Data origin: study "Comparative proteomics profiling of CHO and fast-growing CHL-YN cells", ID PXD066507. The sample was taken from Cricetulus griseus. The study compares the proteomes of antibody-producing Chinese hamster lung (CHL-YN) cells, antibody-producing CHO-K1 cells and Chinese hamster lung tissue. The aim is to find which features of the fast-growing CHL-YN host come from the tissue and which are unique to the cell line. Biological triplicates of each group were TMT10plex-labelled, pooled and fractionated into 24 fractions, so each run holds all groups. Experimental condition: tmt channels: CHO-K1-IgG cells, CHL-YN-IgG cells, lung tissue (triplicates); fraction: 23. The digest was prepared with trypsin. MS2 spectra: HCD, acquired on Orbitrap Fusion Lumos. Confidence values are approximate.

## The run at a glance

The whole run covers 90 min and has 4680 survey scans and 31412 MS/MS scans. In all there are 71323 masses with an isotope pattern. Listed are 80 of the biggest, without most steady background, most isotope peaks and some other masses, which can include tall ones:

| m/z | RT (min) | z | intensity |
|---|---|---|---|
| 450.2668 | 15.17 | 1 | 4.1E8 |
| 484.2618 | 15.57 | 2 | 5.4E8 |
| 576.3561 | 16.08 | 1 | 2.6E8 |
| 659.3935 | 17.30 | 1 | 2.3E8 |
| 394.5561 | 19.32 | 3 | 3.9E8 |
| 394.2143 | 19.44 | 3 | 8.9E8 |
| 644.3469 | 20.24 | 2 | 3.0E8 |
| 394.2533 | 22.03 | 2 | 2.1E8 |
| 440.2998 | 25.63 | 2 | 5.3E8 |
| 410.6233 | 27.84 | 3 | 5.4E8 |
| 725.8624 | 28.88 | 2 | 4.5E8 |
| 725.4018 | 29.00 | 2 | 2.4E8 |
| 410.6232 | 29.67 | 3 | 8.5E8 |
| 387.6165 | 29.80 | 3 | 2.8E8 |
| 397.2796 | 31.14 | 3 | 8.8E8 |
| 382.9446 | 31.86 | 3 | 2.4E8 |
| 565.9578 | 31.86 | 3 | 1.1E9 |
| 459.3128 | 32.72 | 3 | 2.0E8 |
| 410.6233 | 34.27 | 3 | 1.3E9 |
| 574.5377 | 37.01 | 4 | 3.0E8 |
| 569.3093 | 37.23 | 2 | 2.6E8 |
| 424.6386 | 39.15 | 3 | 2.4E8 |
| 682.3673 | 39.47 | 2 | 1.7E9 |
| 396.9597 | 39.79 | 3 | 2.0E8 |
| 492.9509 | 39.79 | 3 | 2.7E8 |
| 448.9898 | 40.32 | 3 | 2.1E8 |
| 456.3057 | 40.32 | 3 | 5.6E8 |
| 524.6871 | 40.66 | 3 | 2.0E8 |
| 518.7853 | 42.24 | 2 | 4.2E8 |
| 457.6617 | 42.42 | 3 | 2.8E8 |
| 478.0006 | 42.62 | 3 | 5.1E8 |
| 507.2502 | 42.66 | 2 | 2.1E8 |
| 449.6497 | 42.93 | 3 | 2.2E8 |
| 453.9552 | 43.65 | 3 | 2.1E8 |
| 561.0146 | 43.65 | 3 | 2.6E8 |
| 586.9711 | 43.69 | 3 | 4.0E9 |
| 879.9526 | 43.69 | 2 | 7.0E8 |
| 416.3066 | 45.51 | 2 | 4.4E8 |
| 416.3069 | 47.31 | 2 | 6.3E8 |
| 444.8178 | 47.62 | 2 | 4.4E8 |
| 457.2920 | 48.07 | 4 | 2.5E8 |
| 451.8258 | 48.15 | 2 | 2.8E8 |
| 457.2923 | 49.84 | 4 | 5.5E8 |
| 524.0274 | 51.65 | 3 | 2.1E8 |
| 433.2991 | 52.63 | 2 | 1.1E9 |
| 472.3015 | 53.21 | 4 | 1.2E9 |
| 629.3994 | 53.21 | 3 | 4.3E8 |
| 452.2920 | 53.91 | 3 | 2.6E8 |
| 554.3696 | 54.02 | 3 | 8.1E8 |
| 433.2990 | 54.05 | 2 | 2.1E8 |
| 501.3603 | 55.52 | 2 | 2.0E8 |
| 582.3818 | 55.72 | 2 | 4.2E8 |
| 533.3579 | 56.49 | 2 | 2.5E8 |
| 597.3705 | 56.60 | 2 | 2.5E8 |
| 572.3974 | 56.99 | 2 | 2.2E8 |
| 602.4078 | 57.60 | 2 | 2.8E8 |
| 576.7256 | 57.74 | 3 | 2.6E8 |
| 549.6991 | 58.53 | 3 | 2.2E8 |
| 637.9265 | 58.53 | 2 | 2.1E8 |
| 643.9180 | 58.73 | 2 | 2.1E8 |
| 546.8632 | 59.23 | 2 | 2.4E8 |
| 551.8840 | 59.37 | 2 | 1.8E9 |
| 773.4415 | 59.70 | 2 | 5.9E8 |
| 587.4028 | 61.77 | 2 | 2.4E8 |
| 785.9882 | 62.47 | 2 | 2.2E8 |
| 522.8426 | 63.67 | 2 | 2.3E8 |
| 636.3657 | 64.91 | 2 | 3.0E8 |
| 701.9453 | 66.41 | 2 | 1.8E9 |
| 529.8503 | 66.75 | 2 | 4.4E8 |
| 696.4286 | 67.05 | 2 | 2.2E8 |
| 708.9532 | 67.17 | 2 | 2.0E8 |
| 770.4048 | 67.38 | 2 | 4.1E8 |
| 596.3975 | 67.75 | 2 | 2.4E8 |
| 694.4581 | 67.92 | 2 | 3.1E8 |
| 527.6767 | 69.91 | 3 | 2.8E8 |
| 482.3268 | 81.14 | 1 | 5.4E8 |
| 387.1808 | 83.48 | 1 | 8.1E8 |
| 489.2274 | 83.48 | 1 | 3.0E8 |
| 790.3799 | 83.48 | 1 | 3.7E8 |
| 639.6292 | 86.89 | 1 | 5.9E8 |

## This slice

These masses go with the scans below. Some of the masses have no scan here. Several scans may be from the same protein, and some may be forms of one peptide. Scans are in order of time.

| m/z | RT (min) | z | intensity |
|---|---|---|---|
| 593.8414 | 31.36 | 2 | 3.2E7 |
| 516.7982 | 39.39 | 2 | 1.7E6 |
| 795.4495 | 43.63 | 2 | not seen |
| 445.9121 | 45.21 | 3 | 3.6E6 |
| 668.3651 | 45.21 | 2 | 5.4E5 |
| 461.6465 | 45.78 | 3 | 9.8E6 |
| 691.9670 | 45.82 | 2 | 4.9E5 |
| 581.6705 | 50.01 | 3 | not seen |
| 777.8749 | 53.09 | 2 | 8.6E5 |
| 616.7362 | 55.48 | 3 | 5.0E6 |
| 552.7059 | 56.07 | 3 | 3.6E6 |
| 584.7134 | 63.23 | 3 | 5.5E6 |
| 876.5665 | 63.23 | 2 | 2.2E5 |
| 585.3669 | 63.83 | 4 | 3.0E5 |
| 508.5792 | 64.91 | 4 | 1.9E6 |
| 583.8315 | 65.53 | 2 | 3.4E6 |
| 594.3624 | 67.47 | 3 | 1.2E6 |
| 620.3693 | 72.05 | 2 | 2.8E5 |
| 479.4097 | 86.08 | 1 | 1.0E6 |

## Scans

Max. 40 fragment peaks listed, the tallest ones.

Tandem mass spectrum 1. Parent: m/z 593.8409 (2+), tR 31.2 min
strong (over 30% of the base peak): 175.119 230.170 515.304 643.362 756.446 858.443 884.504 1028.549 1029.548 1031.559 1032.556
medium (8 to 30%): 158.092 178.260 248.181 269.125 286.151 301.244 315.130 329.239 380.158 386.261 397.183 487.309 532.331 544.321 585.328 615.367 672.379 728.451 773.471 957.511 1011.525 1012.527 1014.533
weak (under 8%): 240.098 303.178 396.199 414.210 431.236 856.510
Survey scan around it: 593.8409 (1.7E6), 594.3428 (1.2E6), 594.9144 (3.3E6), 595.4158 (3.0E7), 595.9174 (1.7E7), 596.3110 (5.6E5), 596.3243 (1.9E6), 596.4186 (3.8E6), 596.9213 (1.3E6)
Peptide: (+229.16)-VGEQLQQR (prob. 99%)
Peak labels: 158.092: y1-17; 175.119: y1; 230.170: tag ion; 286.151: y2-17; 301.244: a1; 303.178: y2; 315.130: int GEQ; 329.239: b1; 386.261: b2; 414.210: y3-17; 431.236: y3; 487.309: a3; 515.304: b3; 544.321: y4; 585.328: parent-17(2+); 615.367: a4; 643.362: b4; 672.379: y5; 728.451: a5; 756.446: b5; 856.510: a6; 858.443: y7; 884.504: b6

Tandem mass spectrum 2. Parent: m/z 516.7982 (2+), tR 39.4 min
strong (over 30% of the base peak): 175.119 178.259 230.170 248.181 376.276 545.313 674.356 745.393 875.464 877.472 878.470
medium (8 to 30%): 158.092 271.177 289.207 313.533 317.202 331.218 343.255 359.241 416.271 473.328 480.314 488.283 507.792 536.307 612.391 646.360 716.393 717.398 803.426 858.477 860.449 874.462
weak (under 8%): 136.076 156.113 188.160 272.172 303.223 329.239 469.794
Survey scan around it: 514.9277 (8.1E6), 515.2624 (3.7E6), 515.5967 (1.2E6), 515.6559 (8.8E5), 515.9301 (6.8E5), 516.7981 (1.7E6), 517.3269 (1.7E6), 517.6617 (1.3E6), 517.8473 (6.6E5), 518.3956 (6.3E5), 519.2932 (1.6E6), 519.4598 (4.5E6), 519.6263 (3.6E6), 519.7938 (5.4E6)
Peptide: (+229.16)-SVEEALR (prob. 70%); or (+229.16)-SVEEAIR (prob. 25%)
The sequence fits with Ile and with Leu.
Peak labels (top candidate): 158.092: y1-17; 175.119: y1; 230.170: tag ion; 271.177: y2-17; 289.207: a1; 317.202: b1; 359.241: y3; 416.271: b2; 488.283: y4; 507.792: parent-18(2+); 545.313: b3; 646.360: a4; 674.356: b4; 716.393: y6; 717.398: a5; 745.393: b5; 858.477: b6

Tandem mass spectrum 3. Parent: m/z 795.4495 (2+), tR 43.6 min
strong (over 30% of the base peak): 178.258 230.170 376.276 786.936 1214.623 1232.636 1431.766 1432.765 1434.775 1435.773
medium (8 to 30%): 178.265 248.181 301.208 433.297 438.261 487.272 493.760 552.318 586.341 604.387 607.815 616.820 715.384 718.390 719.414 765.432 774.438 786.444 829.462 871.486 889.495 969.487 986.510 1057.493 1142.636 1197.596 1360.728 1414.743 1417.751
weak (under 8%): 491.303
Peptide: (+229.16)-AGEVERDLDK(+229.16) (prob. 99%)
Peak labels: 230.170: tag ion; 301.208: b1; 376.276: y1; 438.261: y5(2+); 487.272: b3; 491.303: y2; 493.760: b7(2+); 552.318: y7(2+); 586.341: b4; 604.387: y3; 607.815: b9(2+); 715.384: b5; 719.414: y4; 786.444: parent-18(2+); 786.936: parent-17(2+); 871.486: b6; 969.487: b7-17; 986.510: b7; 1197.596: b9-17; 1214.623: b9

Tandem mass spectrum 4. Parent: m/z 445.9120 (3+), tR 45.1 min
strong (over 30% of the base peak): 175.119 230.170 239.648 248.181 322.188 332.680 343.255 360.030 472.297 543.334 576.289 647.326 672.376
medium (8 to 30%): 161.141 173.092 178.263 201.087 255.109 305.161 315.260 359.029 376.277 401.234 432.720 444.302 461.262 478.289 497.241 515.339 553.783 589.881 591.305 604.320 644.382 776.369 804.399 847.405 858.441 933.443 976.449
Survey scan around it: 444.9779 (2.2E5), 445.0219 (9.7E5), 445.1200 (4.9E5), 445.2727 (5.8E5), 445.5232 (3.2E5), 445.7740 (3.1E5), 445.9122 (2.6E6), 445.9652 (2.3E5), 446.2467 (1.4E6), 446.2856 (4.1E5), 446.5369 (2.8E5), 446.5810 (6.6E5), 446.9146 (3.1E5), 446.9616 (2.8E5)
Peptide: (+229.16)-LEAEADRFR (prob. 99%)
Peak labels: 173.092: int EA-28; 175.119: y1; 201.087: int EA; 230.170: tag ion; 239.648: y3(2+); 305.161: y2-17; 315.260: a1; 322.188: y2; 332.680: y5(2+); 343.255: b1; 432.720: y7(2+); 444.302: a2; 461.262: y3-17; 472.297: b2; 478.289: y3; 497.241: y8(2+); 515.339: a3; 543.334: b3; 576.289: y4-17; 644.382: a4; 647.326: y5-17; 672.376: b4; 776.369: y6-17; 847.405: y7-17; 858.441: b6; 976.449: y8-17

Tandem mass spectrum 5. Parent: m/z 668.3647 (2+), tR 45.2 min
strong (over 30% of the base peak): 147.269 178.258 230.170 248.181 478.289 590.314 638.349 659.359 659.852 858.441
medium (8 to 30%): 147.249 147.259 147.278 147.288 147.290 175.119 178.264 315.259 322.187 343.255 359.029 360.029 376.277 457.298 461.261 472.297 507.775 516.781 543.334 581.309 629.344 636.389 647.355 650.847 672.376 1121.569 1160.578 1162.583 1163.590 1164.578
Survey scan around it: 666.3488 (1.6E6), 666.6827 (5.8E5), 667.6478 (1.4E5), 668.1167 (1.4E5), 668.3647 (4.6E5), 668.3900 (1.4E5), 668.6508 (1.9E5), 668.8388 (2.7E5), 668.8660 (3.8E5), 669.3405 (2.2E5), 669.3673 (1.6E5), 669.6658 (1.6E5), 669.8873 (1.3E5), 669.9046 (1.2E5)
Same neutral mass as scan 4, at another charge and at about the same time. Shared peaks include scan 4's b1, b2, b3, b4, b6, y1, y2 and y3.
Peptide: (+229.16)-LEAEADRFR (prob. 99%)
Peak labels: 175.119: y1; 230.170: tag ion; 315.259: a1; 322.187: y2; 343.255: b1; 461.261: y3-17; 472.297: b2; 478.289: y3; 507.775: b7(2+); 543.334: b3; 581.309: b8(2+); 659.359: parent-18(2+); 659.852: parent-17(2+); 672.376: b4; 858.441: b6

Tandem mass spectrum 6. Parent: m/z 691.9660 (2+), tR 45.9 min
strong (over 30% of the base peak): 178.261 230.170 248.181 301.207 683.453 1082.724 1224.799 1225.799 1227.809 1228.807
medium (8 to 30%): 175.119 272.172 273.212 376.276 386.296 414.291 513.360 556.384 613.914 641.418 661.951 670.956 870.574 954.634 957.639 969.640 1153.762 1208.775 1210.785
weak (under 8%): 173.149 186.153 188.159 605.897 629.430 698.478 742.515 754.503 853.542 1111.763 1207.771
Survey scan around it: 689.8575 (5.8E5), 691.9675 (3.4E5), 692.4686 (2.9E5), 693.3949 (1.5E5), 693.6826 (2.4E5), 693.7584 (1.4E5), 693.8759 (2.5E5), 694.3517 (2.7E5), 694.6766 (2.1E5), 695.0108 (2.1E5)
Peptide: (+229.16)-AIVQLK(+229.16)PR (prob. 99%)
Peak labels: 175.119: y1; 230.170: tag ion; 272.172: y2; 273.212: a1; 301.207: b1; 386.296: a2; 414.291: b2; 513.360: b3; 556.384: b6(2+); 629.430: y3; 641.418: b4; 683.453: parent-17(2+); 698.478: int VQLK(+229.16); 742.515: y4; 754.503: b5; 853.542: y5-17; 870.574: y5; 969.640: y6; 1082.724: y7; 1111.763: b6

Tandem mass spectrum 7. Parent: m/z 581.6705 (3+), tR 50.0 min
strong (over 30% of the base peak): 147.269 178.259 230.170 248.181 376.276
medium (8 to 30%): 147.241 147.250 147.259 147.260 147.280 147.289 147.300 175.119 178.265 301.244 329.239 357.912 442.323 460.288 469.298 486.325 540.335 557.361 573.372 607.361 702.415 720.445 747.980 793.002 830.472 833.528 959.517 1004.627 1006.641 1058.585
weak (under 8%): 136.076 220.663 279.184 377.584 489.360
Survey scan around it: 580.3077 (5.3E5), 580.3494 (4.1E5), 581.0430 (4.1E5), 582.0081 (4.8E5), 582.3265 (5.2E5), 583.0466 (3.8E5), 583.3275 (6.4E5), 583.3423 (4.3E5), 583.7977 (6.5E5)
Peptide: QK(+229.16)AQVEQELTALR (prob. 99%)
Peak labels: 175.119: y1; 230.170: tag ion; 279.184: b3(2+); 460.288: y4; 469.298: b2-17; 486.325: b2; 540.335: b3-17; 557.361: b3; 573.372: y5; 702.415: y6; 830.472: y7; 959.517: y8; 1058.585: y9

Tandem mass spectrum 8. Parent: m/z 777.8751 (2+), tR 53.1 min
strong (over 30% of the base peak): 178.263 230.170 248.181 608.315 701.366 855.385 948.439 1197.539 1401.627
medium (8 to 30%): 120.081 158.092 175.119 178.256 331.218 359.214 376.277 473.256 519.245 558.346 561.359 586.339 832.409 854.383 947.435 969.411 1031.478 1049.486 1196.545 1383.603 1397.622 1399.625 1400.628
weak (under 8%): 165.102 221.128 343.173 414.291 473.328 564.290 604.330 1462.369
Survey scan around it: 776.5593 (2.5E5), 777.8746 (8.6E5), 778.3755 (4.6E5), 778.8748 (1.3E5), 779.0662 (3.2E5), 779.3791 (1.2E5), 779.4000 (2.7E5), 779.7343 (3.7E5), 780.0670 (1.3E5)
Peptide: (+229.16)-EGGIDMDTFQGR (prob. 99%)
Peak labels: 120.081: Imm-F; 158.092: y1-17; 175.119: y1; 230.170: tag ion; 331.218: a1; 343.173: y3-17; 359.214: b1; 473.256: b3; 558.346: a4; 586.339: b4; 608.315: y5; 701.366: b5; 832.409: b6; 854.383: y7; 947.435: b7; 969.411: y8; 1196.545: y11

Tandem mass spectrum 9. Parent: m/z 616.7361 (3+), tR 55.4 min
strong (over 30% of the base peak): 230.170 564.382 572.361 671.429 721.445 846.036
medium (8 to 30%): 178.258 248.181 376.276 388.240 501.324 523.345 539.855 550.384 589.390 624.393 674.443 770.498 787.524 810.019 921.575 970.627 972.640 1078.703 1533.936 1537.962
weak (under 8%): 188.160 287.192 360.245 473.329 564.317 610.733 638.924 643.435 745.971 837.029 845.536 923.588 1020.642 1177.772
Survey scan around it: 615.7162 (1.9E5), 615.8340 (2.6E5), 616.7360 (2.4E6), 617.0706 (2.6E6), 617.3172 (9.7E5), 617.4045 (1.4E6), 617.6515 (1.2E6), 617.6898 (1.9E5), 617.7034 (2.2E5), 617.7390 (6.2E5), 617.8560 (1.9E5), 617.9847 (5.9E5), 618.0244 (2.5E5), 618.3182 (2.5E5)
Peptide: (+229.16)-GTIAVVK(+229.16)PTFK(+229.16) (prob. 99%)
Peak labels: 230.170: tag ion; 287.192: b1; 360.245: a2; 376.276: y1; 388.240: b2; 473.329: a3; 501.324: b3; 523.345: y2; 539.855: y5(2+); 564.382: b7(2+); 572.361: b4; 589.390: y6(2+); 610.733: parent-18(3+); 624.393: y3; 638.924: y7(2+); 643.435: a5; 671.429: b5; 674.443: y8(2+); 721.445: y4; 770.498: b6; 1078.703: y5; 1177.772: y6

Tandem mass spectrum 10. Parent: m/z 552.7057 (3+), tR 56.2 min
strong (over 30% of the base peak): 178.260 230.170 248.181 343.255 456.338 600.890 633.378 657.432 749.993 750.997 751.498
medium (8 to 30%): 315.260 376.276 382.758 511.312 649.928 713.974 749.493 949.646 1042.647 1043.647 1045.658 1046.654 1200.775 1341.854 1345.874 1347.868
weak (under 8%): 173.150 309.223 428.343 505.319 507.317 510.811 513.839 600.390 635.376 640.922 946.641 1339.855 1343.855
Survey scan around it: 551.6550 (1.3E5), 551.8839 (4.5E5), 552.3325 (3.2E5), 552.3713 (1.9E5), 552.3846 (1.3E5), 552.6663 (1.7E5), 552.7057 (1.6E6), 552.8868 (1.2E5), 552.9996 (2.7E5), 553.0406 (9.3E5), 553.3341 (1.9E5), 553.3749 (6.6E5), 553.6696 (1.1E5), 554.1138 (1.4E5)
Peptide: (+229.16)-LLPLK(+229.16)GAEK(+229.16) (prob. 99%)
Peak labels: 230.170: tag ion; 315.260: a1; 343.255: b1; 376.276: y1; 428.343: a2; 456.338: b2; 505.319: y2; 600.890: y7(2+); 633.378: y4; 640.922: b8(2+); 657.432: y8(2+); 1200.775: y7

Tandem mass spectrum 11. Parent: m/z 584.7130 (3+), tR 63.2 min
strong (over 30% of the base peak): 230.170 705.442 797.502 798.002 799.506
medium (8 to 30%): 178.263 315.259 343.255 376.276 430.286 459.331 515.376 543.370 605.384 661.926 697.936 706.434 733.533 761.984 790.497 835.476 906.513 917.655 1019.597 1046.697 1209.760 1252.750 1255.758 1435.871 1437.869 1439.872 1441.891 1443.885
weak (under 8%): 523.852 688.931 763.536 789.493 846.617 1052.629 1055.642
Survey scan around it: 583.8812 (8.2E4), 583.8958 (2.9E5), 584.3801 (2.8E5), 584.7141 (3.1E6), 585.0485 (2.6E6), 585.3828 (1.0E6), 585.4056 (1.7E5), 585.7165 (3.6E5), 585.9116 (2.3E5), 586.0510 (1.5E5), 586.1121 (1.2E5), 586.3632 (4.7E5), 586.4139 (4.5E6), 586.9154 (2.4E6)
Peptide: (+229.16)-LSIYEALK(+229.16)K(+229.16) (prob. 99%)
Peak labels: 230.170: tag ion; 315.259: a1; 343.255: b1; 376.276: y1; 430.286: b2; 459.331: y4(2+); 515.376: a3; 523.852: y5(2+); 543.370: b3; 605.384: y6(2+); 661.926: y7(2+); 688.931: b8(2+); 705.442: y8(2+); 706.434: b4; 733.533: y2; 835.476: b5; 846.617: y3; 906.513: b6; 917.655: y4; 1019.597: b7; 1046.697: y5; 1209.760: y6

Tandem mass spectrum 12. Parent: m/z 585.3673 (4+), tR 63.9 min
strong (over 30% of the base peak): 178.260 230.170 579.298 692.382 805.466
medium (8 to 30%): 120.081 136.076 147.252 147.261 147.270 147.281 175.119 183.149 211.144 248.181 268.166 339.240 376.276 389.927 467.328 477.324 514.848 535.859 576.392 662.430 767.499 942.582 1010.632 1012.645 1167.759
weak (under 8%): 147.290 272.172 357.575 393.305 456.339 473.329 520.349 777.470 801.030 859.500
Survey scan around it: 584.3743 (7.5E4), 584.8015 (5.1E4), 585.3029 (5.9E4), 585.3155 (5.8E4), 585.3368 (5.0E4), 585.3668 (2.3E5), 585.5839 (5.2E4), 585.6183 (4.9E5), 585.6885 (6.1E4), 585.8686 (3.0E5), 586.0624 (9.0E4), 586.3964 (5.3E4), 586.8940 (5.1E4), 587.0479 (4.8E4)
Peptide: (+229.16)-FSDLIPIGVPHK(+229.16)VTK(+229.16) (prob. 99%)
Peak labels: 120.081: Imm-F; 183.149: int IP-28; 211.144: int IP; 230.170: tag ion; 268.166: int PIG; 357.575: y5(3+); 376.276: y1; 389.927: y6(3+); 467.328: y4(2+); 477.324: y2; 535.859: y5(2+); 576.392: y3; 579.298: b3; 662.430: y8(2+); 692.382: b4; 767.499: y10(2+); 777.470: a5; 805.466: b5; 1167.759: y6

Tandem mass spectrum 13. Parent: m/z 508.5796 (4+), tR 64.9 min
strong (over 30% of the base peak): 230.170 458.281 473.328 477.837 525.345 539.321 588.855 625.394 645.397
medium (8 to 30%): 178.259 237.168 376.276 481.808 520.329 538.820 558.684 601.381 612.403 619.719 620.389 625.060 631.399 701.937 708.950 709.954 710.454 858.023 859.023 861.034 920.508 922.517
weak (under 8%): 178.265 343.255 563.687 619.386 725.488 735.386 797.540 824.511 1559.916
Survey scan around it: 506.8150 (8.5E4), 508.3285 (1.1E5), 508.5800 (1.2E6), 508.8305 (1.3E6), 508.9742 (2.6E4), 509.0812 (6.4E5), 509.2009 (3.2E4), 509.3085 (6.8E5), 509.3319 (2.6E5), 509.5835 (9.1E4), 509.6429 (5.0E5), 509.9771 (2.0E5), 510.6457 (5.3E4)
Peptide: (+229.16)-LDFK(+229.16)DVLLRPK(+229.16) (prob. 99%)
Peak labels: 230.170: tag ion; 237.168: y2(2+); 343.255: b1; 376.276: y1; 458.281: b2; 473.328: y2; 477.837: y6(2+); 481.808: b4(2+); 520.329: b9(3+); 525.345: y9(3+); 539.321: b5(2+); 563.687: y10(3+); 588.855: b6(2+); 612.403: y3-17; 645.397: b7(2+); 701.937: b8(2+); 725.488: y4-17; 735.386: int DFK(+229.16)D

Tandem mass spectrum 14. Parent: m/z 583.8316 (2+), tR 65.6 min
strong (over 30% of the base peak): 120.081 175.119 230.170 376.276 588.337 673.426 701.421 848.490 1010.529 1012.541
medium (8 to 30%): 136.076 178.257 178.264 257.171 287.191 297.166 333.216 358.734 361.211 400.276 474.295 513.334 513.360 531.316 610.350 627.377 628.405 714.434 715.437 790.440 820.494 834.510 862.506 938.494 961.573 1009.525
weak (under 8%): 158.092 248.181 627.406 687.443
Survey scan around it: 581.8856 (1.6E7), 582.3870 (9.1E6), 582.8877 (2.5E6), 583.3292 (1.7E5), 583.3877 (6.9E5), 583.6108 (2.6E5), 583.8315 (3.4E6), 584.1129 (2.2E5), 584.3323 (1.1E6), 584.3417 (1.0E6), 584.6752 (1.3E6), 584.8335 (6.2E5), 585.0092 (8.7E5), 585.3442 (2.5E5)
Peptide: (+229.16)-GLLNSFMR (prob. 99%)
Peak labels: 120.081: Imm-F; 158.092: y1-17; 175.119: y1; 230.170: tag ion; 287.191: b1; 400.276: b2; 513.360: b3; 627.406: b4; 714.434: b5
Another precursor seems to contribute: (+229.16)-MIGGLFIYNHK(+229.16), 3+, precursor 584.34. Ions: 376.276: y1; 474.295: b2; 513.334: y2; 531.316: b3; 588.337: b4; 627.377: y3; 701.421: b5; 790.440: y4; 848.490: b6; 961.573: b7

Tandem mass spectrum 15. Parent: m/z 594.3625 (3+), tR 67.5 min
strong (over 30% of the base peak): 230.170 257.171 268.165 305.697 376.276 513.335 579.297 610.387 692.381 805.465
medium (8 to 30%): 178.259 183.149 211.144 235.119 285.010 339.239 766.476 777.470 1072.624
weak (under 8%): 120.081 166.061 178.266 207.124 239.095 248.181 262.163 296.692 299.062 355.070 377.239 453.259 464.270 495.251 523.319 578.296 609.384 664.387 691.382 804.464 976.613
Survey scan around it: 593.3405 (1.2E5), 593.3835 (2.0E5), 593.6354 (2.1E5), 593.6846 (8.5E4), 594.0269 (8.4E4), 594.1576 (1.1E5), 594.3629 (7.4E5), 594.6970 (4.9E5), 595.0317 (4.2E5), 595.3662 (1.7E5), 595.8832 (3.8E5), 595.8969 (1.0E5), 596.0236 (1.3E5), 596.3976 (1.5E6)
Relative to scan 12, the neutral mass is about 557.37 Da lighter. Recurring here: that scan's b3, b4, b5 and y1. Moved by the same mass, divided by the ion's charge: scan 12's y5(2+) to 257.171 (y2(2+) here), y6 to 610.387 (y3 here).
Peptide: (+229.16)-FSDLIPIGVPHK(+229.16) (prob. 95%)
Peak labels: 120.081: Imm-F; 183.149: int IP-28; 207.124: int PH-28; 211.144: int IP; 230.170: tag ion; 235.119: int PH; 257.171: y2(2+); 268.165: int PIG; 305.697: y3(2+); 376.276: y1; 377.239: b1; 464.270: b2; 513.335: y2; 579.297: b3; 610.387: y3; 664.387: a4; 692.381: b4; 766.476: y5; 777.470: a5; 805.465: b5; 976.613: y7; 1072.624: b8

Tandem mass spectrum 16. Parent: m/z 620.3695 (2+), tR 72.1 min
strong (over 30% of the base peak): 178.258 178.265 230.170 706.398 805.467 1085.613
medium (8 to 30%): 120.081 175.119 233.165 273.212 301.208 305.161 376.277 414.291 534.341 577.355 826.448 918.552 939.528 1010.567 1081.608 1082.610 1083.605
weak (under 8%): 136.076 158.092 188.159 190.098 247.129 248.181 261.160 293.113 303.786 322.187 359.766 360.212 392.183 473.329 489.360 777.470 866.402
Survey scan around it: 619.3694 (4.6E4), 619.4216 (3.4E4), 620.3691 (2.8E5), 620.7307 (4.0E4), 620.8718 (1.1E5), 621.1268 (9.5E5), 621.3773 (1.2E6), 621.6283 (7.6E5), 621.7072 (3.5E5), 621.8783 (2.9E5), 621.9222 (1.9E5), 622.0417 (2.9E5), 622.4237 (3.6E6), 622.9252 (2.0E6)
Peptide: (+229.16)-AIYEVLFR (prob. 99%)
Peak labels: 120.081: Imm-F; 136.076: Imm-Y; 158.092: y1-17; 175.119: y1; 230.170: tag ion; 233.165: int LF-28; 261.160: int LF; 273.212: a1; 293.113: int YE; 301.208: b1; 305.161: y2-17; 322.187: y2; 392.183: int YEV; 414.291: b2; 534.341: y4; 577.355: b3; 706.398: b4; 777.470: a5; 805.467: b5; 826.448: y6; 918.552: b6; 939.528: y7

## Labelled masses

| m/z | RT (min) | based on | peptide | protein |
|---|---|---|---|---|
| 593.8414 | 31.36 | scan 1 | (+229.16)-VGEQLQQR | Plectin (A0A9J7JF18) |
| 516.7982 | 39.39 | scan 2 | (+229.16)-SVEEALR (I or L uncertain) | a variant or close relative of Plectin (A0A9J7JF18) |
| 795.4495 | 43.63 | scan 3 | (+229.16)-AGEVERDLDK(+229.16) | Plectin (A0A9J7JF18) |
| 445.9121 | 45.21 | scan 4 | (+229.16)-LEAEADRFR | Plectin (A0A9J7JF18) |
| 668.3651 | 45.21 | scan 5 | (+229.16)-LEAEADRFR | Plectin (A0A9J7JF18) |
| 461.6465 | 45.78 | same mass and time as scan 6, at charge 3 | (+229.16)-AIVQLK(+229.16)PR | Plectin (A0A9J7JF18) |
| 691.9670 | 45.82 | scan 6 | (+229.16)-AIVQLK(+229.16)PR | Plectin (A0A9J7JF18) |
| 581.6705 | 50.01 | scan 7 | QK(+229.16)AQVEQELTALR | Plectin (A0A9J7JF18) |
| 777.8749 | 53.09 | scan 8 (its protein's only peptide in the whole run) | (+229.16)-EGGIDMDTFQGR | General transcription factor IIE subunit 1 (A0A061I3D1) (rests on one peptide) |
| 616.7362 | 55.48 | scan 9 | (+229.16)-GTIAVVK(+229.16)PTFK(+229.16) | Cytochrome P450 (A0A8C2LK37) |
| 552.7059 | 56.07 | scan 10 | (+229.16)-LLPLK(+229.16)GAEK(+229.16) | Plectin (A0A9J7JF18) |
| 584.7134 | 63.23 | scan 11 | (+229.16)-LSIYEALK(+229.16)K(+229.16) | Plectin (A0A9J7JF18) |
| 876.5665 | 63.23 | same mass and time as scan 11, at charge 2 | (+229.16)-LSIYEALK(+229.16)K(+229.16) | Plectin (A0A9J7JF18) |
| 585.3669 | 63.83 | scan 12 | (+229.16)-FSDLIPIGVPHK(+229.16)VTK(+229.16) | Cytochrome P450 (A0A8C2LK37) |
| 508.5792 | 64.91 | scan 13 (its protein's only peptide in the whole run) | (+229.16)-LDFK(+229.16)DVLLRPK(+229.16) | Gmpr2 (rests on one peptide) |
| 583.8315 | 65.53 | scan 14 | (+229.16)-GLLNSFMR | Cytochrome P450 (A0A8C2LK37) |
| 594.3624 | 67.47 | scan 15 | (+229.16)-FSDLIPIGVPHK(+229.16) | Cytochrome P450 (A0A8C2LK37) |
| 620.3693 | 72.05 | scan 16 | (+229.16)-AIYEVLFR | Plectin (A0A9J7JF18) |
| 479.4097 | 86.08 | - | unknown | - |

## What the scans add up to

- Scans 1, 2, 3, 4, 5, 6, 7, 10, 11 and 16: 9 peptides of Plectin (LOC113834516, A0A9J7JF18) or of its close relatives.
- Scans 9, 12, 14 and 15: 4 peptides of Cytochrome P450 (LOC100763166, A0A8C2LK37). These scans cover residues 50-57, 99-109 and 360-374 of its 492 residues.